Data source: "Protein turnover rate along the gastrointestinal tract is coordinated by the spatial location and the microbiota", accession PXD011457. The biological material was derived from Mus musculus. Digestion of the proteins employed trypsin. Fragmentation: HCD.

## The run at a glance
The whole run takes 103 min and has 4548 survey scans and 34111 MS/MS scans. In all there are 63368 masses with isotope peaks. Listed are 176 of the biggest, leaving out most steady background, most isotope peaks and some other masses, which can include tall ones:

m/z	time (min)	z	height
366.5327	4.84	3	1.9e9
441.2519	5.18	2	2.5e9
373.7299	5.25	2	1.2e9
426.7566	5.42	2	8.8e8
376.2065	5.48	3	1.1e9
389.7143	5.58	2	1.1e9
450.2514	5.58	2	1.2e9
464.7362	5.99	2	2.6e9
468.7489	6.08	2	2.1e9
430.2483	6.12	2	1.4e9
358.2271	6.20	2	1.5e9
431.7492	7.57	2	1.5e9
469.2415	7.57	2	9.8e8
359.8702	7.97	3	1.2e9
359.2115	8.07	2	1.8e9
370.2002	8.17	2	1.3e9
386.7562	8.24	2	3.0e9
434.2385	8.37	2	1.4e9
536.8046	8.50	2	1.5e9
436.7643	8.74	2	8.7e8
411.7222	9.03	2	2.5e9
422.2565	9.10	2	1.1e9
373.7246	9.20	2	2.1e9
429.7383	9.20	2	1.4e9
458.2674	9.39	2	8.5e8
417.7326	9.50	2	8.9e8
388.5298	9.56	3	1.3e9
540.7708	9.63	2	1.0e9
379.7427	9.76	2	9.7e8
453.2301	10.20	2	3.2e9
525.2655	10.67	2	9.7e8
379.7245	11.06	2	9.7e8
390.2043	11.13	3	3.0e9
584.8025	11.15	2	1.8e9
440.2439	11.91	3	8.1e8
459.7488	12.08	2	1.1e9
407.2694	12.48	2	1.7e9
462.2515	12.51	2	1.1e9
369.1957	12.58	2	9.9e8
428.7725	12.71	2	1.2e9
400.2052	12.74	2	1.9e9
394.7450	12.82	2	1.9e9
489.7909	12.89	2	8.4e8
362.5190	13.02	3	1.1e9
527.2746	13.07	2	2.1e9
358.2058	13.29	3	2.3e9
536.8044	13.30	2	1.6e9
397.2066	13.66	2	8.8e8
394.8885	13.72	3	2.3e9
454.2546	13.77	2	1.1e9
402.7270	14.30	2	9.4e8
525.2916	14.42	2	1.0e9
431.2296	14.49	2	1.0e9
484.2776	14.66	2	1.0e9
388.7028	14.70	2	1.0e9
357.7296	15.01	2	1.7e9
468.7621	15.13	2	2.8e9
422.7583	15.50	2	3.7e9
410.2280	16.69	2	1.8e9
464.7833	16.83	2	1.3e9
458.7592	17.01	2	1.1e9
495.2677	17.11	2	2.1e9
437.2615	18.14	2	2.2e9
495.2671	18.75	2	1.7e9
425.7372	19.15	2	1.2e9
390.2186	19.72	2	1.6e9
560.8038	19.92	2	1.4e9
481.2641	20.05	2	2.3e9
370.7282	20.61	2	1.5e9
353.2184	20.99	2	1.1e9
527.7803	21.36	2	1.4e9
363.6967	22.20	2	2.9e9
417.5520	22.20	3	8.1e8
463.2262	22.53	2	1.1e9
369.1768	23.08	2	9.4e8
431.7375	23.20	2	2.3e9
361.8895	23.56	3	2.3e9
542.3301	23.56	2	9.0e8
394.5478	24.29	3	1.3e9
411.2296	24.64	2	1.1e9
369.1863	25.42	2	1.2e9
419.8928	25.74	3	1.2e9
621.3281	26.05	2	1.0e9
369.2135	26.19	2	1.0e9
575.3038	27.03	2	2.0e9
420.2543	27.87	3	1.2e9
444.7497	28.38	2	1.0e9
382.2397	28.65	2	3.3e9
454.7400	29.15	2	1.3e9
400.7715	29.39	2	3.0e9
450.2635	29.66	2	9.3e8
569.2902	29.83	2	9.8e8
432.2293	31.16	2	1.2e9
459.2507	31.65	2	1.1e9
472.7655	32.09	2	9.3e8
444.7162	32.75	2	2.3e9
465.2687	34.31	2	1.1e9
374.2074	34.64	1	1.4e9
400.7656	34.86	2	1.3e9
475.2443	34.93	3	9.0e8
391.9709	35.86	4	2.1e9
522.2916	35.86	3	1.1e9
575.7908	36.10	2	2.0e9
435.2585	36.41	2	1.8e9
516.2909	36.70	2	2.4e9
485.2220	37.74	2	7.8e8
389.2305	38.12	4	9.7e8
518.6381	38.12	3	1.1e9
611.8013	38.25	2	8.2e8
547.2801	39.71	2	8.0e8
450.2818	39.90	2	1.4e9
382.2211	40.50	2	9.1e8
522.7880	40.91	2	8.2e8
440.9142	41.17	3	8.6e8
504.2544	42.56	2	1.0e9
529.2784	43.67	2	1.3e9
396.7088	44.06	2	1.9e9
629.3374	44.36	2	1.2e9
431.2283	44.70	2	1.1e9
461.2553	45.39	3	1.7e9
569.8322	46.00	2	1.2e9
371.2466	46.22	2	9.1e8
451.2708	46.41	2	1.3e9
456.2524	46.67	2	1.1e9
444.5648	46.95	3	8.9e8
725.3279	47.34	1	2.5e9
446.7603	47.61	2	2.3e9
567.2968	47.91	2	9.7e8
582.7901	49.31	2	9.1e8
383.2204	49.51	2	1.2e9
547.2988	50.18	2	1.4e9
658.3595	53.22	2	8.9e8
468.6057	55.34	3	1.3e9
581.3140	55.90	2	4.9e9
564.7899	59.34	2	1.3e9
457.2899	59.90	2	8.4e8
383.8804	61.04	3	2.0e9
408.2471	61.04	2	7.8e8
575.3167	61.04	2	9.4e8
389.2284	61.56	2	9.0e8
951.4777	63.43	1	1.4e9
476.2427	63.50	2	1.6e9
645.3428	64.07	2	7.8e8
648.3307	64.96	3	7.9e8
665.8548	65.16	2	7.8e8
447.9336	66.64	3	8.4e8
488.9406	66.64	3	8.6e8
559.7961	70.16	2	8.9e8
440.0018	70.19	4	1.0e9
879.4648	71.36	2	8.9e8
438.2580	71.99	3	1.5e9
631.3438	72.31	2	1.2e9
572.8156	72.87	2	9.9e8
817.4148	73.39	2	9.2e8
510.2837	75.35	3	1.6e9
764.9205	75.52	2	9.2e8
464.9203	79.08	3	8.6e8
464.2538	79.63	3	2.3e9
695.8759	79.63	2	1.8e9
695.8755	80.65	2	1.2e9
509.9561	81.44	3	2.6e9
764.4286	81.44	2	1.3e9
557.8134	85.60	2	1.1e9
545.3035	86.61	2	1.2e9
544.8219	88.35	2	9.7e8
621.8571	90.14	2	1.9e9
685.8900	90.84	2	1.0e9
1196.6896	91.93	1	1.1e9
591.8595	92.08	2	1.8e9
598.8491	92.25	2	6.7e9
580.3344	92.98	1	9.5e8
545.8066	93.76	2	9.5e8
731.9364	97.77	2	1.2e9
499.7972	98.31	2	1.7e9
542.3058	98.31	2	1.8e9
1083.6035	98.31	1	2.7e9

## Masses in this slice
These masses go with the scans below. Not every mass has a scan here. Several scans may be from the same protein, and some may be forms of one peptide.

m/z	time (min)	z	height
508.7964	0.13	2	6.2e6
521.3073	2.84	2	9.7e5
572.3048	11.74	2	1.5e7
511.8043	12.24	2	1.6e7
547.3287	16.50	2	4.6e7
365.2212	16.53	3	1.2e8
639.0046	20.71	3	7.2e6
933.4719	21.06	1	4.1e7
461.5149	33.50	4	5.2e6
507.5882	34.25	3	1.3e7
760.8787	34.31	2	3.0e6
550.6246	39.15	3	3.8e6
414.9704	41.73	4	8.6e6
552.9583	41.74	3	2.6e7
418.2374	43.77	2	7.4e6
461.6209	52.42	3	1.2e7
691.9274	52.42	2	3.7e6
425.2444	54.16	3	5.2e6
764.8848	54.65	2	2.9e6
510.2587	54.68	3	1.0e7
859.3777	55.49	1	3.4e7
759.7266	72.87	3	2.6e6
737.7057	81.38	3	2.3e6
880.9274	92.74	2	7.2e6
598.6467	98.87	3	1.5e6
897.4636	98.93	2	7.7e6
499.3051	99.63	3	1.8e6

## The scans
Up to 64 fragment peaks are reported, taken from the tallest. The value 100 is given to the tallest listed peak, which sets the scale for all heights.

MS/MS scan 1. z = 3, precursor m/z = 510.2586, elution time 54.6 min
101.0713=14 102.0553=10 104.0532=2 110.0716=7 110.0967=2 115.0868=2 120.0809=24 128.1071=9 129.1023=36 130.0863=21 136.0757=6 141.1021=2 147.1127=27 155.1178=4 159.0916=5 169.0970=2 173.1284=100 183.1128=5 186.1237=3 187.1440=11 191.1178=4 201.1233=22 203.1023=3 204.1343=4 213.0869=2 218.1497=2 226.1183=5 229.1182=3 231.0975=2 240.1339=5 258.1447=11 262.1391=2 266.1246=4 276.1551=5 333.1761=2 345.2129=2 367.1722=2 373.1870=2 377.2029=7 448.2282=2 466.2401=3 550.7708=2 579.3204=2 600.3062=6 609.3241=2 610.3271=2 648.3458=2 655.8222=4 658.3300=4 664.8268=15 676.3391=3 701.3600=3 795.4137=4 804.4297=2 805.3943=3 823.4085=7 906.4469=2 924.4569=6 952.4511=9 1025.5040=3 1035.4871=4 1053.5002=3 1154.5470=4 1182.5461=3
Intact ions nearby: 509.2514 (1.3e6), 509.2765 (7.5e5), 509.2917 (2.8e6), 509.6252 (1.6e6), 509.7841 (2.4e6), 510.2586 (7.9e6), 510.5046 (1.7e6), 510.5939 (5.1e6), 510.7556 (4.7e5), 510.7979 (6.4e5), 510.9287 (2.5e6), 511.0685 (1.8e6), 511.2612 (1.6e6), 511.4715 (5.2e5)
Fragment matches:
m/z 147.1127: y(1)
m/z 276.1551: y(2)
m/z 377.2029: y(3)
m/z 550.7708: y(9)^2
m/z 600.3062: y(10)^2
m/z 664.8268: y(11)^2
m/z 201.1233: b(2)
m/z 129.1023: y(1)-18
m/z 130.0863: y(1)-17
m/z 258.1447: y(2)-18
m/z 1025.5040: y(8)-18
m/z 655.8222: y(11)-18^2
m/z 183.1128: b(2)-18
m/z 173.1284: a(2)
m/z 203.1023: int ET-28
m/z 213.0869: int ET-18
m/z 229.1182: int VE
m/z 231.0975: int ET
m/z 448.2282: int GRAY
m/z 102.0553: imm. E
m/z 120.0809: imm. F
m/z 136.0757: imm. Y
Interpretation: TVEVGRAYFETEK
Estimated probability: 0.99
Protein: Eukaryotic peptide chain release factor GTP-binding subunit ERF3A (Gspt1, Q8R050) (or a close relative)

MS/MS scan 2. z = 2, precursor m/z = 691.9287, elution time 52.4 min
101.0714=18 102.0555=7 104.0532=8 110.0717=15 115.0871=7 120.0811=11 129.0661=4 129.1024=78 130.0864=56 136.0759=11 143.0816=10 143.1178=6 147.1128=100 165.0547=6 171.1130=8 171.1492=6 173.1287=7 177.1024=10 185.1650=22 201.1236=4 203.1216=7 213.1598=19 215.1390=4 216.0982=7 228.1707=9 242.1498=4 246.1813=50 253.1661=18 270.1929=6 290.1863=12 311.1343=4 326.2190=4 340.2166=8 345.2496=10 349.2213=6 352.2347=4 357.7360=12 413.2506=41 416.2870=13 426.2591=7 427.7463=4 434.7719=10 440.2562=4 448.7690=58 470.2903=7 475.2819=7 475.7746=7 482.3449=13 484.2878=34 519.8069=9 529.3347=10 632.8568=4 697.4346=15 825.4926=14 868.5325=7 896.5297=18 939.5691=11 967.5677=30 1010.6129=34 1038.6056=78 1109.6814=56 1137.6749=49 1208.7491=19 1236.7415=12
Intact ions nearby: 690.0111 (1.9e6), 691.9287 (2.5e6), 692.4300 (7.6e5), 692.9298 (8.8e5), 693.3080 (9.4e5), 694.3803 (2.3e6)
Fragment matches:
m/z 147.1128: y(1)
m/z 246.1813: y(2)
m/z 345.2496: y(3)
m/z 416.2870: y(4)
m/z 270.1929: b(2)
m/z 482.3449: b(4)
m/z 697.4346: b(6)
m/z 349.2213: b(6)^2
m/z 825.4926: b(7)
m/z 413.2506: b(7)^2
m/z 896.5297: b(8)
m/z 448.7690: b(8)^2
m/z 967.5677: b(9)
m/z 484.2878: b(9)^2
m/z 1038.6056: b(10)
m/z 519.8069: b(10)^2
m/z 1137.6749: b(11)
m/z 1236.7415: b(12)
m/z 129.1024: y(1)-18
m/z 130.0864: y(1)-17
m/z 228.1707: y(2)-18
m/z 253.1661: b(2)-17
m/z 352.2347: b(3)-17
m/z 340.2166: b(6)-18^2
m/z 440.2562: b(8)-17^2
m/z 475.2819: b(9)-18^2
m/z 475.7746: b(9)-17^2
m/z 868.5325: a(8)
m/z 939.5691: a(9)
m/z 1010.6129: a(10)
m/z 1109.6814: a(11)
m/z 1208.7491: a(12)
m/z 115.0871: int AA-28
m/z 143.0816: int AA
m/z 143.1178: int AV-28
m/z 171.1130: int AV
m/z 173.1287: int LS-28
m/z 185.1650: int VL-28
m/z 201.1236: int LS
m/z 213.1598: int VL
m/z 216.0982: int SQ
m/z 242.1498: int AAV
m/z 101.0714: imm. Q
Interpretation: IRVLSQQAAAVVK
Estimated probability: 0.99
Protein: Adenylosuccinate lyase (Adsl, P54822)

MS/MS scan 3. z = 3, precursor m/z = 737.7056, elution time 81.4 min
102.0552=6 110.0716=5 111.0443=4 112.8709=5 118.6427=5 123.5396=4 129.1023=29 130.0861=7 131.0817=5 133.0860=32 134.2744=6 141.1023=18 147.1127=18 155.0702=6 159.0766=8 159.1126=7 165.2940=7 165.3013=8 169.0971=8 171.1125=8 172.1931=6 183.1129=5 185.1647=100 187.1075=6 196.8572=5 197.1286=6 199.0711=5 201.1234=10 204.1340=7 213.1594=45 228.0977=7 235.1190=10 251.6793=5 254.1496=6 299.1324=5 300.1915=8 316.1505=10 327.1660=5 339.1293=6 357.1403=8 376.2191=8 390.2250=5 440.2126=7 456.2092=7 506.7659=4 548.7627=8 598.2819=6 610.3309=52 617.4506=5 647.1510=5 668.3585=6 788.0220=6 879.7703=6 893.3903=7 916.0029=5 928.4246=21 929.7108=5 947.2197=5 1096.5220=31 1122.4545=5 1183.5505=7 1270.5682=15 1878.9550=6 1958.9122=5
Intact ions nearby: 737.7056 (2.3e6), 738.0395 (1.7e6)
Fragment matches:
m/z 147.1127: y(1)
m/z 204.1340: y(2)
m/z 376.2191: y(4)
m/z 610.3309: y(6)
m/z 928.4246: y(9)
m/z 1096.5220: y(11)
m/z 548.7627: y(11)^2
m/z 1183.5505: y(12)
m/z 213.1594: b(2)
m/z 300.1915: b(3)
m/z 129.1023: y(1)-18
m/z 130.0861: y(1)-17
m/z 187.1075: y(2)-17
m/z 456.2092: y(9)-17^2
m/z 668.3585: b(7)-18
m/z 185.1647: a(2)
m/z 131.0817: int SA-28
m/z 141.1023: int PA-28
m/z 159.0766: int SA
m/z 169.0971: int PA
m/z 171.1125: int VA
m/z 183.1129: int LS-18
m/z 201.1234: int LS
m/z 235.1190: int PH
m/z 316.1505: int SEV
m/z 102.0552: imm. E
m/z 110.0716: imm. H
Interpretation: VLSASEVAALSSPASC[Carbamidomethyl]APHTAGK
Estimated probability: 0.90
Protein: Chromodomain-helicase-DNA-binding protein 8 (Chd8, Q09XV5)

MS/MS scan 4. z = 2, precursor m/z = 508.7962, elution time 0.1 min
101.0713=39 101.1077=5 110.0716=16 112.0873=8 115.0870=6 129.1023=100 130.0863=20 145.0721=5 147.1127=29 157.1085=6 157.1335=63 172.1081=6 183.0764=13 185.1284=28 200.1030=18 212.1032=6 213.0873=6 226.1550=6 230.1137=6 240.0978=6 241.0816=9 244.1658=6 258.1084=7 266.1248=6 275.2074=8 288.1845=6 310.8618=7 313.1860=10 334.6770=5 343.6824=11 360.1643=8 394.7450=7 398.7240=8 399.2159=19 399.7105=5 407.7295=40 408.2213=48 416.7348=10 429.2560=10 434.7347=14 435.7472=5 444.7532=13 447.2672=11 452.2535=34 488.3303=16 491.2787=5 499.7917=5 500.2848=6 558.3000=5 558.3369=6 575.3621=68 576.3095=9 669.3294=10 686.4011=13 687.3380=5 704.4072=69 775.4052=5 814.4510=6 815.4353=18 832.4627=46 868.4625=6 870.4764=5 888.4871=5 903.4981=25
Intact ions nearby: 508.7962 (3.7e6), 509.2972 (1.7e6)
Fragment matches:
m/z 147.1127: y(1)
m/z 275.2074: y(2)
m/z 488.3303: y(4)
m/z 575.3621: y(5)
m/z 288.1845: y(5)^2
m/z 704.4072: y(6)
m/z 832.4627: y(7)
m/z 416.7348: y(7)^2
m/z 903.4981: y(8)
m/z 452.2535: y(8)^2
m/z 185.1284: b(2)
m/z 313.1860: b(3)
m/z 870.4764: b(8)
m/z 435.7472: b(8)^2
m/z 129.1023: y(1)-18
m/z 130.0863: y(1)-17
m/z 558.3369: y(5)-17
m/z 814.4510: y(7)-18
m/z 815.4353: y(7)-17
m/z 407.7295: y(7)-18^2
m/z 408.2213: y(7)-17^2
m/z 157.1335: a(2)
m/z 499.7917: p-18^2
m/z 500.2848: p-17^2
m/z 172.1081: int AQ-28
m/z 200.1030: int AQ
m/z 230.1137: int QE-28
m/z 240.0978: int QE-18
m/z 258.1084: int QE
m/z 429.2560: int SGRK
m/z 101.0713: imm. Q
m/z 101.1077: imm. K
m/z 112.0873: imm. R-17
Interpretation: LAQESGRKK
Estimated probability: 0.99
Protein: Isocitrate dehydrogenase [NAD] subunit gamma 1, mitochondrial (Idh3g, P70404)

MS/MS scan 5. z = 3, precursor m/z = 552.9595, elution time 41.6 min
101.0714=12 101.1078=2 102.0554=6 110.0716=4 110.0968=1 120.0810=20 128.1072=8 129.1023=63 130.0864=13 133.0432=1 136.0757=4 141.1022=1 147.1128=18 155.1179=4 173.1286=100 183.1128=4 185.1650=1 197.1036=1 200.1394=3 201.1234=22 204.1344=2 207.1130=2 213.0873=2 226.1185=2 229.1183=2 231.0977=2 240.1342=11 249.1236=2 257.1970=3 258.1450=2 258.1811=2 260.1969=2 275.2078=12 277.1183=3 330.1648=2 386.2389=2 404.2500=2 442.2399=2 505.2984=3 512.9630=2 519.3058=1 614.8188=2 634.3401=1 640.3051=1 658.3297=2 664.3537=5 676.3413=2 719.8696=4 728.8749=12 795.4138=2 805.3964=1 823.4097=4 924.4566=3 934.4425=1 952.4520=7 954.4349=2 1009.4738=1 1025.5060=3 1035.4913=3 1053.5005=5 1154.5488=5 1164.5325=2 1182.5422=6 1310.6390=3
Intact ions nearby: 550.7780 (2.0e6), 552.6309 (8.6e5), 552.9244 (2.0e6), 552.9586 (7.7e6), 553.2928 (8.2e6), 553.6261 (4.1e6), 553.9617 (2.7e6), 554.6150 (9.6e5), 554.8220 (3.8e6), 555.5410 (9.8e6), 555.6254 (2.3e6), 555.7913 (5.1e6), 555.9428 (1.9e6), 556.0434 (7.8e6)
Compared with scan 1, the neutral mass is about 128.10 Da heavier. The peaks in common include that scan's b(2) and y(1). Shifted by that mass, divided by the ion's charge: scan 1's y(2) to 404.2500 (y(3) here), y(3) to 505.2984 (y(4) here), y(9)^2 to 614.8188 (y(10)^2 here), y(10)^2 to 664.3537 (y(11)^2 here), y(11)^2 to 728.8749 (y(12)^2 here).
Fragment matches:
m/z 147.1128: y(1)
m/z 275.2078: y(2)
m/z 404.2500: y(3)
m/z 505.2984: y(4)
m/z 634.3401: y(5)
m/z 614.8188: y(10)^2
m/z 664.3537: y(11)^2
m/z 728.8749: y(12)^2
m/z 201.1234: b(2)
m/z 330.1648: b(3)
m/z 129.1023: y(1)-18
m/z 130.0864: y(1)-17
m/z 257.1970: y(2)-18
m/z 258.1811: y(2)-17
m/z 386.2389: y(3)-18
m/z 719.8696: y(12)-18^2
m/z 183.1128: b(2)-18
m/z 173.1286: a(2)
m/z 213.0873: int ET-18
m/z 229.1183: int VE
m/z 231.0977: int ET
m/z 240.1342: int EK-18
m/z 249.1236: int FE-28
m/z 258.1450: int EK
m/z 277.1183: int FE
m/z 442.2399: int EVGR
m/z 101.1078: imm. K
m/z 102.0554: imm. E
m/z 120.0810: imm. F
m/z 136.0757: imm. Y
Interpretation: TVEVGRAYFETEKK
Estimated probability: 0.99
Protein: Eukaryotic peptide chain release factor GTP-binding subunit ERF3A (Gspt1, Q8R050) (or a close relative)

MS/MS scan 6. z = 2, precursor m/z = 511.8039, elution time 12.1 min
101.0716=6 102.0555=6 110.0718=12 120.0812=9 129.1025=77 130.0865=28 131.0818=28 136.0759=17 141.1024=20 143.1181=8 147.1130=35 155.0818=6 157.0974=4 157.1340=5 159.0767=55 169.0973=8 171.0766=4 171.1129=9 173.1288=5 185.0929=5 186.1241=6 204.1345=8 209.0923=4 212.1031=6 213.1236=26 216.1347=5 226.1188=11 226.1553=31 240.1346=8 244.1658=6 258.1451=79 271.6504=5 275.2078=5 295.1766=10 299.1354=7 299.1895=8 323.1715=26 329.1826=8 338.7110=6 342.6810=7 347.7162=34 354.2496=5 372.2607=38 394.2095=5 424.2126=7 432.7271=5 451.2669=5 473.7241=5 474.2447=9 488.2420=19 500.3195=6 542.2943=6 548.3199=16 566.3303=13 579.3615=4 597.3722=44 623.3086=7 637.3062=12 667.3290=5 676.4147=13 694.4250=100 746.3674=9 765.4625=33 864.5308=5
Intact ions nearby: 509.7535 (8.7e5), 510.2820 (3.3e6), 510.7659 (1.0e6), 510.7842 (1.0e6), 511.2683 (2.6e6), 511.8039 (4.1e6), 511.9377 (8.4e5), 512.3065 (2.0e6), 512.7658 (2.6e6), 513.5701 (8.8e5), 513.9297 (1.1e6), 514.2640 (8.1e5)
Fragment matches:
m/z 147.1130: y(1)
m/z 275.2078: y(2)
m/z 372.2607: y(3)
m/z 500.3195: y(5)
m/z 597.3722: y(6)
m/z 299.1895: y(6)^2
m/z 694.4250: y(7)
m/z 347.7162: y(7)^2
m/z 765.4625: y(8)
m/z 864.5308: y(9)
m/z 159.0767: b(2)
m/z 258.1451: b(3)
m/z 329.1826: b(4)
m/z 129.1025: y(1)-18
m/z 130.0865: y(1)-17
m/z 354.2496: y(3)-18
m/z 240.1346: b(3)-18
m/z 131.0818: a(2)
m/z 141.1024: int AP-28
m/z 143.1181: int AV-28
m/z 155.0818: int PG
m/z 169.0973: int AP
m/z 171.1129: int AV
m/z 226.1188: int PGA
m/z 226.1553: int PK
m/z 323.1715: int APPG
m/z 451.2669: int PGAPK
m/z 548.3199: int PPGAPK
Interpretation: SAVAPPGAPKK
Estimated probability: 0.99
Protein: Eukaryotic peptide chain release factor GTP-binding subunit ERF3A (Gspt1, Q8R050)

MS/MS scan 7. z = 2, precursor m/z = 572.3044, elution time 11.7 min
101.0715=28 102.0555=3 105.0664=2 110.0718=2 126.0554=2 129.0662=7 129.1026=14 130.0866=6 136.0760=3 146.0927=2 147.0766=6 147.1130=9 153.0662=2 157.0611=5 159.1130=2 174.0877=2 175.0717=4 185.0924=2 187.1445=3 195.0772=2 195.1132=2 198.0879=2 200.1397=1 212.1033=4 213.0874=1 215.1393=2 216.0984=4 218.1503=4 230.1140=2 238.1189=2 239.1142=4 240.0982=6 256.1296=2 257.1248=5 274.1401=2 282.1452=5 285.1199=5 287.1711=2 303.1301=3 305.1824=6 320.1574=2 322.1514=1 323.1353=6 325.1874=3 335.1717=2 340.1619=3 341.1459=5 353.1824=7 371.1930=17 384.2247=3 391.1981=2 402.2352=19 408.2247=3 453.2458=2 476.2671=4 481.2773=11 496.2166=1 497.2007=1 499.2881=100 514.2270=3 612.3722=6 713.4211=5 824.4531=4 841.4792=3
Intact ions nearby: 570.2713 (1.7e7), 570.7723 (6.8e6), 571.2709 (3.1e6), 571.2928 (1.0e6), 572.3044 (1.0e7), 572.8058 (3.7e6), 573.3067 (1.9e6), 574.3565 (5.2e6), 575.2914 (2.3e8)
Fragment matches:
m/z 147.1130: y(1)
m/z 218.1503: y(2)
m/z 305.1824: y(3)
m/z 402.2352: y(4)
m/z 499.2881: y(5)
m/z 612.3722: y(6)
m/z 713.4211: y(7)
m/z 841.4792: y(8)
m/z 175.0717: b(2)
m/z 303.1301: b(3)
m/z 129.1026: y(1)-18
m/z 130.0866: y(1)-17
m/z 200.1397: y(2)-18
m/z 287.1711: y(3)-18
m/z 384.2247: y(4)-18
m/z 481.2773: y(5)-18
m/z 824.4531: y(8)-17
m/z 476.2671: y(9)-18^2
m/z 157.0611: b(2)-18
m/z 285.1199: b(3)-18
m/z 514.2270: b(5)-18
m/z 147.0766: a(2)
m/z 185.0924: int PS
m/z 187.1445: int TI-28
m/z 195.1132: int PP
m/z 198.0879: int SQ-18
m/z 212.1033: int QT-18
m/z 215.1393: int TI
m/z 216.0984: int SQ
m/z 230.1140: int QT
m/z 238.1189: int PSA-18
m/z 256.1296: int PSA
m/z 257.1248: int QQ
m/z 282.1452: int PPS
m/z 353.1824: int PPSA
m/z 101.0715: imm. Q
Interpretation: SSQQTIPPSAK
Estimated probability: 0.99
Protein: Isocitrate dehydrogenase [NAD] subunit gamma 1, mitochondrial (Idh3g, P70404)

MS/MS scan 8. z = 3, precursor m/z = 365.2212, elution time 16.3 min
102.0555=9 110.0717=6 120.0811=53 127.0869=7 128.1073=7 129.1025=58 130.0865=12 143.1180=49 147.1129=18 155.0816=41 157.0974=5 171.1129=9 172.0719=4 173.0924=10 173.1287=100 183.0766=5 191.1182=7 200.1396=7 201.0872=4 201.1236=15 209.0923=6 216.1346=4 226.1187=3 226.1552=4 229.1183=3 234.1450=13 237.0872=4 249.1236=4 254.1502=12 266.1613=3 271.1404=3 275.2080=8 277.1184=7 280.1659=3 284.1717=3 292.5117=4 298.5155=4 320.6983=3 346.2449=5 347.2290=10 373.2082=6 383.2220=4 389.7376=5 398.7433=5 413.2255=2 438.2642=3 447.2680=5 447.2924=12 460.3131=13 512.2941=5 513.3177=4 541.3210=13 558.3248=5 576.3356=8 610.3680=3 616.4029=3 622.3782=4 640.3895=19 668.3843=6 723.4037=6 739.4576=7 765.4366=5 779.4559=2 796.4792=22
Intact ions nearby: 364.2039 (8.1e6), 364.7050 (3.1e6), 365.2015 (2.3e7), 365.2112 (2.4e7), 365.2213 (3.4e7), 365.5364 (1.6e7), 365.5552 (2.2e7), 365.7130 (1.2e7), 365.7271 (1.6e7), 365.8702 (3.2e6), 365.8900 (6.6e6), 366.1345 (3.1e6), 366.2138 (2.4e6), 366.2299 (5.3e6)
Fragment matches:
m/z 147.1129: y(1)
m/z 284.1717: y(2)
m/z 541.3210: y(4)
m/z 640.3895: y(5)
m/z 320.6983: y(5)^2
m/z 739.4576: y(6)
m/z 796.4792: y(7)
m/z 398.7433: y(7)^2
m/z 447.2680: y(8)^2
m/z 298.5155: y(8)^3
m/z 201.1236: b(2)
m/z 129.1025: y(1)-18
m/z 130.0865: y(1)-17
m/z 266.1613: y(2)-18
m/z 622.3782: y(5)-18
m/z 779.4559: y(7)-17
m/z 389.7376: y(7)-18^2
m/z 438.2642: y(8)-18^2
m/z 280.1659: b(3)-18
m/z 173.1287: a(2)
m/z 254.1502: int PGV
m/z 610.3680: int PGVVTR
m/z 110.0717: imm. H
Interpretation: SLPGVVTRHK
Estimated probability: 0.99
Protein: Isocitrate dehydrogenase [NAD] subunit gamma 1, mitochondrial (Idh3g, P70404)

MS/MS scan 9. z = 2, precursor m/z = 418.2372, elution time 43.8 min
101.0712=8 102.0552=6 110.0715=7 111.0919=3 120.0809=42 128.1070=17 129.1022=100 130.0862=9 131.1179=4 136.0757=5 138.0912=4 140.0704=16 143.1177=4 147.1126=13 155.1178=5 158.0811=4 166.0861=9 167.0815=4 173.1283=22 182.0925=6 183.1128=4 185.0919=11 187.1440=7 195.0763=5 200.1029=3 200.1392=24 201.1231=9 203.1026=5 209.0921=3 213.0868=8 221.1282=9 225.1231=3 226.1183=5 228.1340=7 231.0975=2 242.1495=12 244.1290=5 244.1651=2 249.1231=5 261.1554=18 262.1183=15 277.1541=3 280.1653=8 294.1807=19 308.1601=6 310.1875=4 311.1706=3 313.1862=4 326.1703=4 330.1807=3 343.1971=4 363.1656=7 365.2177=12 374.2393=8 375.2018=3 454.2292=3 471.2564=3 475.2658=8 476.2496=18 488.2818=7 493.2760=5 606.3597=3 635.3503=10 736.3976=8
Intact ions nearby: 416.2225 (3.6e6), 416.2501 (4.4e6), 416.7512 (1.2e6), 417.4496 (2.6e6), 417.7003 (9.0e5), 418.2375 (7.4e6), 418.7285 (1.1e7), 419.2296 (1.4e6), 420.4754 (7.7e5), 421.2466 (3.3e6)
Fragment matches:
m/z 147.1126: y(1)
m/z 261.1554: y(2)
m/z 374.2393: y(3)
m/z 488.2818: y(4)
m/z 635.3503: y(5)
m/z 736.3976: y(6)
m/z 201.1231: b(2)
m/z 129.1022: y(1)-18
m/z 130.0862: y(1)-17
m/z 244.1290: y(2)-17
m/z 471.2564: y(4)-17
m/z 183.1128: b(2)-18
m/z 330.1807: b(3)-18
m/z 173.1283: a(2)
m/z 363.1656: int TFN
m/z 375.2018: int FNL
m/z 476.2496: int TFNL
m/z 120.0809: imm. F
Interpretation: VTFNLNK
Estimated probability: 0.99
Protein: DNA/RNA-binding protein KIN17 (Kin, Q8K339)

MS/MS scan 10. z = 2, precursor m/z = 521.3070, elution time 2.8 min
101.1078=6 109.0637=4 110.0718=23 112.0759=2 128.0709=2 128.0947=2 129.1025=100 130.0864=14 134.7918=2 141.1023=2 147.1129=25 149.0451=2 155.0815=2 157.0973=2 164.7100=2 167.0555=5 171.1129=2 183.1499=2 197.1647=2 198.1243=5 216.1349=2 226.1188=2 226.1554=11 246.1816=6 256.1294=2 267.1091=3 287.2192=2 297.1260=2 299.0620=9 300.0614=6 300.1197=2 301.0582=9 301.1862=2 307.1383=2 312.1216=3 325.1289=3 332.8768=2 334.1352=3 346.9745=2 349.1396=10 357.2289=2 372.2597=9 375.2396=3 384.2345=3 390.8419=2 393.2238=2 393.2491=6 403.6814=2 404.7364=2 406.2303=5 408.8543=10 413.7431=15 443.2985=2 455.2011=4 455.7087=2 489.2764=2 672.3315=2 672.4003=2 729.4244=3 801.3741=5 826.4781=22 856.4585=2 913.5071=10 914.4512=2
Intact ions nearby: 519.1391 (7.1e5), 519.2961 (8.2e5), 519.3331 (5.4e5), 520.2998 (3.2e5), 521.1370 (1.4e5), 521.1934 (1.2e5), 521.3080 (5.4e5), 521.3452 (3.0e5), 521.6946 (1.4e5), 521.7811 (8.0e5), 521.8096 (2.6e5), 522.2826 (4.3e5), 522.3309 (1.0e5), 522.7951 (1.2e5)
Fragment matches:
m/z 147.1129: y(1)
m/z 372.2597: y(3)
m/z 443.2985: y(4)
m/z 672.4003: y(6)
m/z 729.4244: y(7)
m/z 826.4781: y(8)
m/z 413.7431: y(8)^2
m/z 913.5071: y(9)
m/z 216.1349: b(2)
m/z 129.1025: y(1)-18
m/z 130.0864: y(1)-17
m/z 404.7364: y(8)-18^2
m/z 198.1243: b(2)-18
m/z 101.1078: a(1)
m/z 256.1294: int PGT
Interpretation: KSPGTQAPKK
Estimated probability: 0.99
Protein: Nucleolar and coiled-body phosphoprotein 1 (Nolc1, E9Q5C9)

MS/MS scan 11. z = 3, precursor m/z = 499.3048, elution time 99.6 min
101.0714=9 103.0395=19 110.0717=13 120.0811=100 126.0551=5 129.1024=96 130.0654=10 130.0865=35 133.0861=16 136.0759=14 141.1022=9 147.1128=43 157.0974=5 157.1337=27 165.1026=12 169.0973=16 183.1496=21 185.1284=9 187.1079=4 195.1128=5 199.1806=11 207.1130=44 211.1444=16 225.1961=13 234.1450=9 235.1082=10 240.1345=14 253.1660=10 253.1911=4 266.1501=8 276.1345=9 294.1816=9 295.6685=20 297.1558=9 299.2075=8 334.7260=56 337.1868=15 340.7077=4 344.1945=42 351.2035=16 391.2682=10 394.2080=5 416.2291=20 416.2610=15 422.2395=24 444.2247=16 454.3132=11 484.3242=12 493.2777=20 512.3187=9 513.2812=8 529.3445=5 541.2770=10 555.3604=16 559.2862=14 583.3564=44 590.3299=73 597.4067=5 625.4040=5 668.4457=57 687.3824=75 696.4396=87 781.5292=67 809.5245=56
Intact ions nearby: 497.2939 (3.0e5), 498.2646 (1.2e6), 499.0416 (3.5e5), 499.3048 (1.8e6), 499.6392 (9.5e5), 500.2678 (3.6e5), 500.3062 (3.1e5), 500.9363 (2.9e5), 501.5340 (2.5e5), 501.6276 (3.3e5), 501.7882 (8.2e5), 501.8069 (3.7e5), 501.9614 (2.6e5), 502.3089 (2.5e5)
Fragment matches:
m/z 147.1128: y(1)
m/z 294.1816: y(2)
m/z 351.2035: y(3)
m/z 422.2395: y(4)
m/z 493.2777: y(5)
m/z 590.3299: y(6)
m/z 295.6685: y(6)^2
m/z 687.3824: y(7)
m/z 344.1945: y(7)^2
m/z 185.1284: b(2)
m/z 454.3132: b(4)
m/z 583.3564: b(5)
m/z 696.4396: b(6)
m/z 809.5245: b(7)
m/z 129.1024: y(1)-18
m/z 130.0865: y(1)-17
m/z 157.1337: a(2)
m/z 555.3604: a(5)
m/z 668.4457: a(6)
m/z 781.5292: a(7)
m/z 141.1022: int PA-28
m/z 169.0973: int PA
m/z 183.1496: int LP-28
m/z 195.1128: int PP
m/z 211.1444: int LP
m/z 240.1345: int PAA
m/z 266.1501: int PPA
m/z 276.1345: int AGF
m/z 297.1558: int PAAG
m/z 337.1868: int PPAA
m/z 394.2080: int PPAAG
m/z 444.2247: int PAAGF
m/z 512.3187: int LLRE
m/z 541.2770: int PPAAGF
m/z 120.0811: imm. F
Interpretation: ALLRELLPPAAGFK
Estimated probability: 0.99
Protein: Xyloside xylosyltransferase 1 (Xxylt1, Q3U4G3)

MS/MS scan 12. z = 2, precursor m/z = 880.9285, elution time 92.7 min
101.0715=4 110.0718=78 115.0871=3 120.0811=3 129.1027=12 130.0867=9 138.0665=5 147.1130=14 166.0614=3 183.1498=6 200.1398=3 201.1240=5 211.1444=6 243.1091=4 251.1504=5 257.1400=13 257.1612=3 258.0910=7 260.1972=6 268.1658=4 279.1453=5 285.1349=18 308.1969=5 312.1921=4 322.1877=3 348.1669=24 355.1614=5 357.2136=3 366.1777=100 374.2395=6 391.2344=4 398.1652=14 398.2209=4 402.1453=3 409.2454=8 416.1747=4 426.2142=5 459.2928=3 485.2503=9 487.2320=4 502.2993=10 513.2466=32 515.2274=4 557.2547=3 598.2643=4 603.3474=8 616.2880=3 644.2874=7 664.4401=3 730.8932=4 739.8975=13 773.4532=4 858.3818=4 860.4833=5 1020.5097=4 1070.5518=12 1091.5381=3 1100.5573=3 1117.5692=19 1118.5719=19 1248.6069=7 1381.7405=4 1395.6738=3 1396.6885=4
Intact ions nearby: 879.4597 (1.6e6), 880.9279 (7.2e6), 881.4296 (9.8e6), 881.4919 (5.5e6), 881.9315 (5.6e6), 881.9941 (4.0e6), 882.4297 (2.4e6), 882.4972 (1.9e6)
Fragment matches:
m/z 147.1130: y(1)
m/z 260.1972: y(2)
m/z 374.2395: y(3)
m/z 502.2993: y(5)
m/z 603.3474: y(6)
m/z 773.4532: y(8)
m/z 860.4833: y(9)
m/z 1020.5097: y(10)
m/z 1117.5692: y(11)
m/z 1248.6069: y(12)
m/z 1395.6738: y(13)
m/z 366.1777: b(3)
m/z 513.2466: b(4)
m/z 644.2874: b(5)
m/z 129.1027: y(1)-18
m/z 130.0867: y(1)-17
m/z 357.2136: y(3)-17
m/z 348.1669: b(3)-18
m/z 201.1240: a(2)
m/z 485.2503: a(4)
m/z 616.2880: a(5)
m/z 243.1091: int GAN
m/z 251.1504: int IH
m/z 257.1400: int HF-28
m/z 258.0910: int PC[Carbamidomethyl]
m/z 285.1349: int HF
m/z 398.2209: int IHF
m/z 402.1453: int PC[Carbamidomethyl]SG
m/z 416.1747: int HFM
m/z 515.2274: int PC[Carbamidomethyl]SGL
m/z 110.0718: imm. H
m/z 120.0811: imm. F
m/z 1118.5719: y(11) isotope
m/z 1396.6885: y(13) isotope
Interpretation: DIHFMPC[Carbamidomethyl]SGLTGANLK
Estimated probability: 0.65
Not ruled out: DIHFMPC[Carbamidomethyl]SGLTGANIK 0.35
The sequence fits with Ile and with Leu.
Protein: Eukaryotic peptide chain release factor GTP-binding subunit ERF3A (Gspt1, Q8R050) (or a close relative)

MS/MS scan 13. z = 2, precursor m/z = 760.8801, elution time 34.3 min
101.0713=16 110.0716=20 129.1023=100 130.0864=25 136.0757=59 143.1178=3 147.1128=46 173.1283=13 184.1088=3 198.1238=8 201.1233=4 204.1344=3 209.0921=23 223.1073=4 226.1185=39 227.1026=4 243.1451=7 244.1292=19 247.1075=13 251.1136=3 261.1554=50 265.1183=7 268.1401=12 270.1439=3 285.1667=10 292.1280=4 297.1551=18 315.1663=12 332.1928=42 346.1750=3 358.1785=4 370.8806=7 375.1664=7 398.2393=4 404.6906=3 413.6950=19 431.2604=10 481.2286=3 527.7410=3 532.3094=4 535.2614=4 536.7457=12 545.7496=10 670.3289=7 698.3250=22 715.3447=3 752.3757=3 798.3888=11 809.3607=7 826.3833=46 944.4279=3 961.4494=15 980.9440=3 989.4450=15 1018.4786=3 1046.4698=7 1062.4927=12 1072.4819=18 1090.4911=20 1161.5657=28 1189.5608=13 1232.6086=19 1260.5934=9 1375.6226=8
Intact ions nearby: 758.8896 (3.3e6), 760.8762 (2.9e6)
Fragment matches:
m/z 147.1128: y(1)
m/z 261.1554: y(2)
m/z 332.1928: y(3)
m/z 431.2604: y(4)
m/z 532.3094: y(5)
m/z 285.1667: b(2)
m/z 535.2614: b(4)
m/z 698.3250: b(5)
m/z 826.3833: b(6)
m/z 413.6950: b(6)^2
m/z 989.4450: b(7)
m/z 1090.4911: b(8)
m/z 545.7496: b(8)^2
m/z 1189.5608: b(9)
m/z 1260.5934: b(10)
m/z 129.1023: y(1)-18
m/z 130.0864: y(1)-17
m/z 243.1451: y(2)-18
m/z 244.1292: y(2)-17
m/z 315.1663: y(3)-17
m/z 268.1401: b(2)-17
m/z 809.3607: b(6)-17
m/z 404.6906: b(6)-18^2
m/z 1072.4819: b(8)-18
m/z 536.7457: b(8)-18^2
m/z 101.0713: a(1)
m/z 670.3289: a(5)
m/z 798.3888: a(6)
m/z 961.4494: a(7)
m/z 1062.4927: a(8)
m/z 1161.5657: a(9)
m/z 1232.6086: a(10)
m/z 173.1283: int TV-28
m/z 201.1233: int TV
m/z 247.1075: int YT-18
m/z 265.1183: int YT
m/z 292.1280: int YQ
m/z 136.0757: imm. Y
Interpretation: QRYSYQYTVANK
Estimated probability: 0.99
Protein: Endoplasmic reticulum-Golgi intermediate compartment protein 1 (Ergic1, Q9DC16)

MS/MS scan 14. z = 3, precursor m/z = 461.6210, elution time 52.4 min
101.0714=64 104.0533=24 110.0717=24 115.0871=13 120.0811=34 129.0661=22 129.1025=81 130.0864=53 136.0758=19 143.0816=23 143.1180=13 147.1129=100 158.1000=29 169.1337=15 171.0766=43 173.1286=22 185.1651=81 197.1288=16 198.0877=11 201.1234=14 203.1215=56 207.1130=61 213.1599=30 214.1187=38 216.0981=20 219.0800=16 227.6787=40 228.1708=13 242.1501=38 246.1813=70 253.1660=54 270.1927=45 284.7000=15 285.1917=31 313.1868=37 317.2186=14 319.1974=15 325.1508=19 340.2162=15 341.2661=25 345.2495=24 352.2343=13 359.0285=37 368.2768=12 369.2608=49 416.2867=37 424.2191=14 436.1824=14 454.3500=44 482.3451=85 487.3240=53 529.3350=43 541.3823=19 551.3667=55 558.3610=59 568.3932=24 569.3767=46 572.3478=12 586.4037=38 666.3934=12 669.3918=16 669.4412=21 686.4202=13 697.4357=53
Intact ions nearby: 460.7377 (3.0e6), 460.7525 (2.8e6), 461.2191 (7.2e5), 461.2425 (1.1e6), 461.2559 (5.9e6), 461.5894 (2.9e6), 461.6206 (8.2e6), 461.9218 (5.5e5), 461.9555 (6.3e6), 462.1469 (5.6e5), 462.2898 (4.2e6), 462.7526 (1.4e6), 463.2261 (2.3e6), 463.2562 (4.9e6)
Same neutral mass as scan 2, at another charge and at about the same time. Recurring here: that scan's b(2), b(4), b(6), y(1), y(2), y(3) and y(4).
Fragment matches:
m/z 147.1129: y(1)
m/z 246.1813: y(2)
m/z 345.2495: y(3)
m/z 173.1286: y(3)^2
m/z 416.2867: y(4)
m/z 487.3240: y(5)
m/z 558.3610: y(6)
m/z 686.4202: y(7)
m/z 270.1927: b(2)
m/z 369.2608: b(3)
m/z 482.3451: b(4)
m/z 569.3767: b(5)
m/z 285.1917: b(5)^2
m/z 697.4357: b(6)
m/z 129.1025: y(1)-18
m/z 130.0864: y(1)-17
m/z 228.1708: y(2)-18
m/z 669.3918: y(7)-17
m/z 253.1660: b(2)-17
m/z 352.2343: b(3)-17
m/z 551.3667: b(5)-18
m/z 340.2162: b(6)-18^2
m/z 341.2661: a(3)
m/z 454.3500: a(4)
m/z 541.3823: a(5)
m/z 669.4412: a(6)
m/z 115.0871: int AA-28
m/z 143.0816: int AA
m/z 185.1651: int VL-28
m/z 198.0877: int SQ-18
m/z 201.1234: int LS
m/z 213.1599: int VL
m/z 214.1187: int AAA
m/z 216.0981: int SQ
m/z 242.1501: int AAV
m/z 313.1868: int AAAV
m/z 101.0714: imm. Q
Interpretation: IRVLSQQAAAVVK
Estimated probability: 0.99
Protein: Adenylosuccinate lyase (Adsl, P54822)

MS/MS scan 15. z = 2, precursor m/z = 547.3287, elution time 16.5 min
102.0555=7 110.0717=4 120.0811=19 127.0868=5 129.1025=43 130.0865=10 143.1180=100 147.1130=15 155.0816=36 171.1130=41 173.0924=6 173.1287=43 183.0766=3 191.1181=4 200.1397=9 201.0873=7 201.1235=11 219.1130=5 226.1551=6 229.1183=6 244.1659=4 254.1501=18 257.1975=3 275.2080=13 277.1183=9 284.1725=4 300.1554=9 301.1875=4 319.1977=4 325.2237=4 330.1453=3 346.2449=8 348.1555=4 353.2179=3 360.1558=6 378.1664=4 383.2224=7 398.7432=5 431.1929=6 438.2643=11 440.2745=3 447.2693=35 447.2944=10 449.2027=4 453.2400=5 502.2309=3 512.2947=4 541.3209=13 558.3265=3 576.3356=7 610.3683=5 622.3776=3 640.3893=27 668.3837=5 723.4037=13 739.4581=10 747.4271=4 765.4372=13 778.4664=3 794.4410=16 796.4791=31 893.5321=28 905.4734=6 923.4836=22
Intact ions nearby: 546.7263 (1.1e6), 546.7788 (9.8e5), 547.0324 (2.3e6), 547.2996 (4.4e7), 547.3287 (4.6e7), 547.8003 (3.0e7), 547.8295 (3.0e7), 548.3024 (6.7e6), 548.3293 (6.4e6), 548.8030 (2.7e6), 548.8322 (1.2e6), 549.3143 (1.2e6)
The same neutral mass as scan 8, at another charge and at about the same time. Recurring here: that scan's y(1), y(2), y(4), y(5), y(6), y(7), y(7)^2 and y(8)^2.
Fragment matches:
m/z 147.1130: y(1)
m/z 284.1725: y(2)
m/z 440.2745: y(3)
m/z 541.3209: y(4)
m/z 640.3893: y(5)
m/z 739.4581: y(6)
m/z 796.4791: y(7)
m/z 398.7432: y(7)^2
m/z 893.5321: y(8)
m/z 447.2693: y(8)^2
m/z 201.1235: b(2)
m/z 129.1025: y(1)-18
m/z 130.0865: y(1)-17
m/z 622.3776: y(5)-18
m/z 778.4664: y(7)-18
m/z 438.2643: y(8)-18^2
m/z 173.1287: a(2)
m/z 254.1501: int PGV
m/z 353.2179: int PGVV
m/z 610.3683: int PGVVTR
m/z 110.0717: imm. H
Interpretation: SLPGVVTRHK
Estimated probability: 0.99
Protein: Isocitrate dehydrogenase [NAD] subunit gamma 1, mitochondrial (Idh3g, P70404)
Likely also present: AVEAFETAKK/2 at m/z 547.30, with b(2) 171.1130, y(2) 275.2080, b(3) 300.1554, y(3) 346.2449, y(4) 447.2944, y(5) 576.3356, y(6) 723.4037, y(7) 794.4410, y(8) 923.4836

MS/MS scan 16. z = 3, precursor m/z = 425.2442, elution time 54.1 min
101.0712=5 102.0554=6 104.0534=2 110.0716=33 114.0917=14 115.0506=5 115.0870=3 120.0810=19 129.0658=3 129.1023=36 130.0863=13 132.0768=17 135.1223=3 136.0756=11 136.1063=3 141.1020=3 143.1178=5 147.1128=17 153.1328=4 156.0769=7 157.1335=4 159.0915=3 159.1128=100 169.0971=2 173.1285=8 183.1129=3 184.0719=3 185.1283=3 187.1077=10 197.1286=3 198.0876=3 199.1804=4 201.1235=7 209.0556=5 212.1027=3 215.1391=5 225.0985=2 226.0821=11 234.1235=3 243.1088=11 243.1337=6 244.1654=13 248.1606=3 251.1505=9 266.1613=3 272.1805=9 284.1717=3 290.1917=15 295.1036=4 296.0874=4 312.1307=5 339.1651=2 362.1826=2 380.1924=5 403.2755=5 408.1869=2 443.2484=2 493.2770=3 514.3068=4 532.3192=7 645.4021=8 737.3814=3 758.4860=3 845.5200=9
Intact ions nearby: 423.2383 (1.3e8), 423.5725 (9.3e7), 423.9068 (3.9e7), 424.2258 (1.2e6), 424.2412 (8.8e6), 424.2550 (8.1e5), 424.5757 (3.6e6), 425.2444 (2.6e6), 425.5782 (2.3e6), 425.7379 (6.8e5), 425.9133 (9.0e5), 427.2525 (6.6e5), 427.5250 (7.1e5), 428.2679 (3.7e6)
Fragment matches:
m/z 147.1128: y(1)
m/z 244.1654: y(2)
m/z 129.1023: y(1)-18
m/z 130.0863: y(1)-17
m/z 102.0554: imm. E
m/z 120.0810: imm. F
Interpretation: VKLETPNTFPK
Estimated probability: 0.25
Protein: Nucleolar and coiled-body phosphoprotein 1 (Nolc1, E9Q5C9), if the peptide is right

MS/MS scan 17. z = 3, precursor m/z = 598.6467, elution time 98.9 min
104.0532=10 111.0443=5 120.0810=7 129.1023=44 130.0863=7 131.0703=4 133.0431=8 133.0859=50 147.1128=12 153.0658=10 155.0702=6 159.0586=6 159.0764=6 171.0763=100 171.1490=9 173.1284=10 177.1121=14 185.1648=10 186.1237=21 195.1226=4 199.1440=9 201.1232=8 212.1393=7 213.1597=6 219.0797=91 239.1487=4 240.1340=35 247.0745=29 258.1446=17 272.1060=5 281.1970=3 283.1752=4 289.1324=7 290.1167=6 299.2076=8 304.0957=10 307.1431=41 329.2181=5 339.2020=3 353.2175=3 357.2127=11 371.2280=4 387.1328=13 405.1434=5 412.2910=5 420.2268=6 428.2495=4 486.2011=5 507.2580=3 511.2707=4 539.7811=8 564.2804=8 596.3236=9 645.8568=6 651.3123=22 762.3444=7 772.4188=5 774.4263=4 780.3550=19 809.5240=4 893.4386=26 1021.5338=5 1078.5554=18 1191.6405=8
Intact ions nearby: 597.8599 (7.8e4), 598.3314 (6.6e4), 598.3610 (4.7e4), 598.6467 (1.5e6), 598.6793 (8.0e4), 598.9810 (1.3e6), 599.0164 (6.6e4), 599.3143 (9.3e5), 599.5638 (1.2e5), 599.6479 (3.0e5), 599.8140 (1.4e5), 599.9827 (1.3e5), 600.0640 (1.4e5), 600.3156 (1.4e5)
Fragment matches:
m/z 147.1128: y(1)
m/z 307.1431: y(2)
m/z 420.2268: y(3)
m/z 507.2580: y(4)
m/z 564.2804: y(5)
m/z 651.3123: y(6)
m/z 780.3550: y(7)
m/z 893.4386: y(8)
m/z 1021.5338: y(9)
m/z 511.2707: y(9)^2
m/z 1078.5554: y(10)
m/z 539.7811: y(10)^2
m/z 1191.6405: y(11)
m/z 596.3236: y(11)^2
m/z 645.8568: y(12)^2
m/z 774.4263: y(15)^2
m/z 247.0745: b(2)
m/z 304.0957: b(3)
m/z 405.1434: b(4)
m/z 129.1023: y(1)-18
m/z 130.0863: y(1)-17
m/z 289.1324: y(2)-18
m/z 290.1167: y(2)-17
m/z 762.3444: y(7)-18
m/z 387.1328: b(4)-18
m/z 486.2011: b(5)-18
m/z 219.0797: a(2)
m/z 159.0764: int GT
m/z 171.1490: int VV-28
m/z 173.1284: int TV-28
m/z 185.1648: int VL-28
m/z 186.1237: int GK
m/z 199.1440: int VV
m/z 201.1232: int TV
m/z 213.1597: int VL
m/z 240.1340: int GTV-18
m/z 258.1446: int GTV
m/z 299.2076: int LGK
m/z 353.2175: int KLE-18
m/z 357.2127: int GTVV
m/z 371.2280: int KLE
m/z 412.2910: int LGKL
m/z 428.2495: int GKLE
m/z 104.0532: imm. M
m/z 133.0431: imm. C(cam)
Interpretation: DMGTVVLGKLESGSIC[Carbamidomethyl]K
Estimated probability: 0.90
Protein: Eukaryotic peptide chain release factor GTP-binding subunit ERF3A (Gspt1, Q8R050)

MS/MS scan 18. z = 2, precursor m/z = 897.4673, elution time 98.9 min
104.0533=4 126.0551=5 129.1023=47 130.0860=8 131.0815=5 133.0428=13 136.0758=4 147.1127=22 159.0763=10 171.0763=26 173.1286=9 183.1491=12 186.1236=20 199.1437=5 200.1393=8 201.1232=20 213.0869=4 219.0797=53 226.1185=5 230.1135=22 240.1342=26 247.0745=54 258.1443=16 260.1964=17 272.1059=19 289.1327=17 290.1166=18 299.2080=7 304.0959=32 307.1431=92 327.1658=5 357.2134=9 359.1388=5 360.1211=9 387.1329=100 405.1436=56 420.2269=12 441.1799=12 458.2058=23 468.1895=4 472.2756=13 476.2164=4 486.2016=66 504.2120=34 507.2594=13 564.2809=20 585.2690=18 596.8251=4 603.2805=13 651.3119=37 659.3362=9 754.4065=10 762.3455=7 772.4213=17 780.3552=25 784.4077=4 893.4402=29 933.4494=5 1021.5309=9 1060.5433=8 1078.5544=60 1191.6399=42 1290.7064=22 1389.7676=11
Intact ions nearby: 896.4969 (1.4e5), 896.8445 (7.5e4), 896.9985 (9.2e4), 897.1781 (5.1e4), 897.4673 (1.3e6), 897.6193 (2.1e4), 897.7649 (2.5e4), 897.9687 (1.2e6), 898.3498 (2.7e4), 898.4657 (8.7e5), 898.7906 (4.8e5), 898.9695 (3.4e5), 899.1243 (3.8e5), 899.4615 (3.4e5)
Same neutral mass as scan 17, in a different charge state and at about the same time. Shared peaks include that scan's y(4), y(5), y(6), y(7), y(8), y(9), y(10) and y(11).
Fragment matches:
m/z 147.1127: y(1)
m/z 307.1431: y(2)
m/z 420.2269: y(3)
m/z 507.2594: y(4)
m/z 564.2809: y(5)
m/z 651.3119: y(6)
m/z 780.3552: y(7)
m/z 893.4402: y(8)
m/z 1021.5309: y(9)
m/z 1078.5544: y(10)
m/z 1191.6399: y(11)
m/z 1290.7064: y(12)
m/z 1389.7676: y(13)
m/z 247.0745: b(2)
m/z 304.0959: b(3)
m/z 405.1436: b(4)
m/z 504.2120: b(5)
m/z 603.2805: b(6)
m/z 129.1023: y(1)-18
m/z 130.0860: y(1)-17
m/z 289.1327: y(2)-18
m/z 290.1166: y(2)-17
m/z 762.3455: y(7)-18
m/z 1060.5433: y(10)-18
m/z 387.1329: b(4)-18
m/z 486.2016: b(5)-18
m/z 585.2690: b(6)-18
m/z 219.0797: a(2)
m/z 476.2164: a(5)
m/z 131.0815: int GT-28
m/z 159.0763: int GT
m/z 173.1286: int TV-28
m/z 186.1236: int GK
m/z 199.1437: int VV
m/z 201.1232: int TV
m/z 240.1342: int GTV-18
m/z 258.1443: int GTV
m/z 299.2080: int LGK
m/z 357.2134: int GTVV
m/z 104.0533: imm. M
m/z 133.0428: imm. C(cam)
Interpretation: DMGTVVLGKLESGSIC[Carbamidomethyl]K
Estimated probability: 0.90
Protein: Eukaryotic peptide chain release factor GTP-binding subunit ERF3A (Gspt1, Q8R050)

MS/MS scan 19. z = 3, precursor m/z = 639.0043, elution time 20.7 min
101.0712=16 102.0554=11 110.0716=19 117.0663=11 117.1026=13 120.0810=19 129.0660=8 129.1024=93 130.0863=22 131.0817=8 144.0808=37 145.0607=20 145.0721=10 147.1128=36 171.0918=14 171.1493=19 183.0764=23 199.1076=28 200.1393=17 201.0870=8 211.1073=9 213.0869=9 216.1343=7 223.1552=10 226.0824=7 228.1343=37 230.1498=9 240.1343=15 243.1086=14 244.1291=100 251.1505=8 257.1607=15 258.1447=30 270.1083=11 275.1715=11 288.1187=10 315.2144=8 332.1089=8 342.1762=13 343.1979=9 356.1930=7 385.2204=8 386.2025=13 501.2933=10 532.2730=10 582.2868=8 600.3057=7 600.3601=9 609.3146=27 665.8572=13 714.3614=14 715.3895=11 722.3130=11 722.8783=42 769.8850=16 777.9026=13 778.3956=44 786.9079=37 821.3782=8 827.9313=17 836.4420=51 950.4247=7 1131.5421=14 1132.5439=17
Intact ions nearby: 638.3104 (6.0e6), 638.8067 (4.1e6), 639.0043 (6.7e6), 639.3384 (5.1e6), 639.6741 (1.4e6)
Fragment matches:
m/z 147.1128: y(1)
m/z 275.1715: y(2)
m/z 532.2730: y(4)
m/z 609.3146: y(10)^2
m/z 665.8572: y(11)^2
m/z 722.8783: y(12)^2
m/z 786.9079: y(13)^2
m/z 836.4420: y(14)^2
m/z 145.0607: b(2)
m/z 244.1291: b(3)
m/z 343.1979: b(4)
m/z 129.1024: y(1)-18
m/z 130.0863: y(1)-17
m/z 257.1607: y(2)-18
m/z 258.1447: y(2)-17
m/z 385.2204: y(3)-18
m/z 386.2025: y(3)-17
m/z 600.3057: y(10)-18^2
m/z 714.3614: y(12)-17^2
m/z 777.9026: y(13)-18^2
m/z 778.3956: y(13)-17^2
m/z 827.9313: y(14)-17^2
m/z 117.0663: a(2)
m/z 216.1343: a(3)
m/z 200.1393: int VQ-28
m/z 228.1343: int VQ
m/z 243.1086: int QN
m/z 342.1762: int VQN
m/z 356.1930: int QNI
m/z 101.0712: imm. Q
m/z 102.0554: imm. E
Interpretation: SGVVQNIGQRSKEEQQK
Estimated probability: 0.99
Protein: Small ribosomal subunit protein uS5m (Mrps5, Q99N87)

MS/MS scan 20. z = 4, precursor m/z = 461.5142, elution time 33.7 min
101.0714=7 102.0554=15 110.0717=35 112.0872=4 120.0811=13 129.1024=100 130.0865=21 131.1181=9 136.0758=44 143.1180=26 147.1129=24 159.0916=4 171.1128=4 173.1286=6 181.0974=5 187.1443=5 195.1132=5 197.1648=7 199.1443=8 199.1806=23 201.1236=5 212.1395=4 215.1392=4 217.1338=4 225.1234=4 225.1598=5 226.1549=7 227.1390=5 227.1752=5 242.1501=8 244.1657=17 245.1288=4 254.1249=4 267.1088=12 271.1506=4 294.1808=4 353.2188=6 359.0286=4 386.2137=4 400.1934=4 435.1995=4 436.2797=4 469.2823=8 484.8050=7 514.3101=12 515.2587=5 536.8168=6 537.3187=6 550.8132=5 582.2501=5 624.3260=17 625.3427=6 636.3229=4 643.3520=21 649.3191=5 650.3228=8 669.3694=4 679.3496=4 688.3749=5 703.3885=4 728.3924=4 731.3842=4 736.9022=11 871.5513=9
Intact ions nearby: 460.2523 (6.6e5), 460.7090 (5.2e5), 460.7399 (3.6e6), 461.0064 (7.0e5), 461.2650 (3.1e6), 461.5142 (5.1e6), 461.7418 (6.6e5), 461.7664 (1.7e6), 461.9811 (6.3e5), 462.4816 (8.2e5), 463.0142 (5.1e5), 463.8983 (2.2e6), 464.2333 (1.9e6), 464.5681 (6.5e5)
Fragment matches:
m/z 147.1129: y(1)
m/z 244.1657: y(2)
m/z 514.3101: y(4)
m/z 643.3520: y(5)
m/z 688.3749: y(11)^2
m/z 736.9022: y(12)^2
m/z 469.2823: b(8)^2
m/z 550.8132: b(9)^2
m/z 129.1024: y(1)-18
m/z 130.0865: y(1)-17
m/z 226.1549: y(2)-18
m/z 227.1390: y(2)-17
m/z 625.3427: y(5)-18
m/z 728.3924: y(12)-17^2
m/z 225.1598: b(2)-17
m/z 353.2188: b(3)-17
m/z 400.1934: int ENR
m/z 731.3842: int PTVRNY
m/z 101.0714: imm. Q
m/z 102.0554: imm. E
m/z 112.0872: imm. R-17
m/z 136.0758: imm. Y
Interpretation: KLQPTVRNYVENRPK picked at isotope +1
Estimated probability: 0.99
Protein: Mitogen-activated protein kinase 9 (Mapk9, Q9WTU6) (or a close relative)

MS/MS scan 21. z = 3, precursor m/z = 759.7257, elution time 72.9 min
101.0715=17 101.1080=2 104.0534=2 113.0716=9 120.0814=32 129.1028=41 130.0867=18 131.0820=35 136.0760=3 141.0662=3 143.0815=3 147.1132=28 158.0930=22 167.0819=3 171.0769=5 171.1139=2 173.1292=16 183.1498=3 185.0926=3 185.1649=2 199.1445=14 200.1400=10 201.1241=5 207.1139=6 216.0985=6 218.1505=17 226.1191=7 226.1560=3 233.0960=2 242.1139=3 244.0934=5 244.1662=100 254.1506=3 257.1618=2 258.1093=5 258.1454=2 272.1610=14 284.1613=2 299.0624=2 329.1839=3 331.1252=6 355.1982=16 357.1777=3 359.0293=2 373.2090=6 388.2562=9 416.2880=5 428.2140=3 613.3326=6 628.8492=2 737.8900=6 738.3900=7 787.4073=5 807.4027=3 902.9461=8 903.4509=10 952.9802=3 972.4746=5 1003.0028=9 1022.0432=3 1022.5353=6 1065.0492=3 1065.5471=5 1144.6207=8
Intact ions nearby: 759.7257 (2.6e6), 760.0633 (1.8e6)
Fragment matches: no ion series assigned
Interpretation: unknown

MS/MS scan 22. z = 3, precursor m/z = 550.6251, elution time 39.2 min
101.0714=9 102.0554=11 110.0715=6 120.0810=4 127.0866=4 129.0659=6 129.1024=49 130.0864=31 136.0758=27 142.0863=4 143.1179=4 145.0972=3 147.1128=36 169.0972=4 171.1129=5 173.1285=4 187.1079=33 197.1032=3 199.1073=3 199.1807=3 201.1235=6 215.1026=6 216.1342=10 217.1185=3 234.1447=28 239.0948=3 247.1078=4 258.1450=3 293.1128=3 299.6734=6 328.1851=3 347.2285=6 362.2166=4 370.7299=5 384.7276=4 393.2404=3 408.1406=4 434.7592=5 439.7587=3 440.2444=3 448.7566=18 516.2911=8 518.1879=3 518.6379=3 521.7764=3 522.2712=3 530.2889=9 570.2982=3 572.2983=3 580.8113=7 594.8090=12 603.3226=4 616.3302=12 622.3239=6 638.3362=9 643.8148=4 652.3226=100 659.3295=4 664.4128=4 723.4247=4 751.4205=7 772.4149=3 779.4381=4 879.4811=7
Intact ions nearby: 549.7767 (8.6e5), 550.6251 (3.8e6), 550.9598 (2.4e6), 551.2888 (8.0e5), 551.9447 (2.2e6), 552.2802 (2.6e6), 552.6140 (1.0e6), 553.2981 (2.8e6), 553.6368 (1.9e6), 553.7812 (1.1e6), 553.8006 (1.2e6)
Fragment matches:
m/z 147.1128: y(1)
m/z 234.1447: y(2)
m/z 347.2285: y(3)
m/z 299.6734: b(5)^2
m/z 328.1851: b(6)^2
m/z 384.7276: b(7)^2
m/z 448.7566: b(8)^2
m/z 530.2889: b(9)^2
m/z 594.8090: b(10)^2
m/z 652.3226: b(11)^2
m/z 129.1024: y(1)-18
m/z 130.0864: y(1)-17
m/z 216.1342: y(2)-18
m/z 217.1185: y(2)-17
m/z 197.1032: b(2)-17
m/z 638.3362: b(6)-17
m/z 751.4205: b(7)-17
m/z 879.4811: b(8)-17
m/z 440.2444: b(8)-17^2
m/z 521.7764: b(9)-17^2
m/z 643.8148: b(11)-17^2
m/z 143.1179: int GI-28
m/z 171.1129: int GI
m/z 173.1285: int IS-28
m/z 201.1235: int IS
m/z 293.1128: int YE
m/z 408.1406: int YED
m/z 101.0714: imm. Q
m/z 102.0554: imm. E
m/z 136.0758: imm. Y
Interpretation: GRRVEGIQYEDISK
Estimated probability: 0.99
Protein: DNA/RNA-binding protein KIN17 (Kin, Q8K339)

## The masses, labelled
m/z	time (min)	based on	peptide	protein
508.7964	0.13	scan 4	LAQESGRKK	Idh3g
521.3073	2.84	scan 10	KSPGTQAPKK	Nolc1
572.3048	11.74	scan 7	SSQQTIPPSAK	Idh3g
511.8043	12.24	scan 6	SAVAPPGAPKK	Gspt1
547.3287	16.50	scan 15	SLPGVVTRHK	Idh3g
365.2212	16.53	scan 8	SLPGVVTRHK	Idh3g
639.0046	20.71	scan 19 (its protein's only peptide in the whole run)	SGVVQNIGQRSKEEQQK	Mrps5 (rests on one peptide)
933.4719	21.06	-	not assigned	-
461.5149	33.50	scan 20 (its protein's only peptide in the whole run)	KLQPTVRNYVENRPK picked at isotope +1	Mapk9 (or a close relative) (rests on one peptide)
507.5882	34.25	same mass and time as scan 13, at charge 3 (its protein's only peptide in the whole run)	QRYSYQYTVANK	Ergic1 (rests on one peptide)
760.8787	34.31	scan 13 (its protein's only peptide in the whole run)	QRYSYQYTVANK	Ergic1 (rests on one peptide)
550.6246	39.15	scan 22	GRRVEGIQYEDISK	Kin
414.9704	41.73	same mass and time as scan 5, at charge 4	TVEVGRAYFETEKK	Gspt1 (or a close relative)
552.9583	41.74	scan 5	TVEVGRAYFETEKK	Gspt1 (or a close relative)
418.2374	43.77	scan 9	VTFNLNK	Kin
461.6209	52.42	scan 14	IRVLSQQAAAVVK	Adsl
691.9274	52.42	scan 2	IRVLSQQAAAVVK	Adsl
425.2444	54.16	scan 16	VKLETPNTFPK (only a guess)	Nolc1, if the peptide is right
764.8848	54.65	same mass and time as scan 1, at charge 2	TVEVGRAYFETEK	Gspt1 (or a close relative)
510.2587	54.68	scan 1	TVEVGRAYFETEK	Gspt1 (or a close relative)
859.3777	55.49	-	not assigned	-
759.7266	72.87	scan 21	not assigned	-
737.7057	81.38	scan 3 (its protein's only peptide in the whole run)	VLSASEVAALSSPASC[Carbamidomethyl]APHTAGK	Chd8 (rests on one peptide)
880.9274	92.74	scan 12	DIHFMPC[Carbamidomethyl]SGLTGANLK (I or L uncertain)	Gspt1 (or a close relative)
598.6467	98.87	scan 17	DMGTVVLGKLESGSIC[Carbamidomethyl]K	Gspt1
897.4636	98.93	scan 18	DMGTVVLGKLESGSIC[Carbamidomethyl]K	Gspt1
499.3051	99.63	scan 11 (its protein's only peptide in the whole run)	ALLRELLPPAAGFK	Xxylt1 (rests on one peptide)

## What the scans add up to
- Scans 1, 5, 6, 12, 17 and 18: 5 peptides of Eukaryotic peptide chain release factor GTP-binding subunit ERF3A (Gspt1, Q8R050). These scans cover residues 199-209, 276-289, 392-407 and 449-465 of its 636 residues. 3 of the peptides could also come from a close relative.
- Scans 4, 7, 8 and 15: 3 peptides of Isocitrate dehydrogenase [NAD] subunit gamma 1, mitochondrial (Idh3g, P70404). These scans cover residues 40-50, 150-159 and 207-215 of its 393 residues.
- Scans 9 and 22: 2 peptides of DNA/RNA-binding protein KIN17 (Kin, Q8K339). These scans cover residues 203-209 and 376-389 of its 391 residues.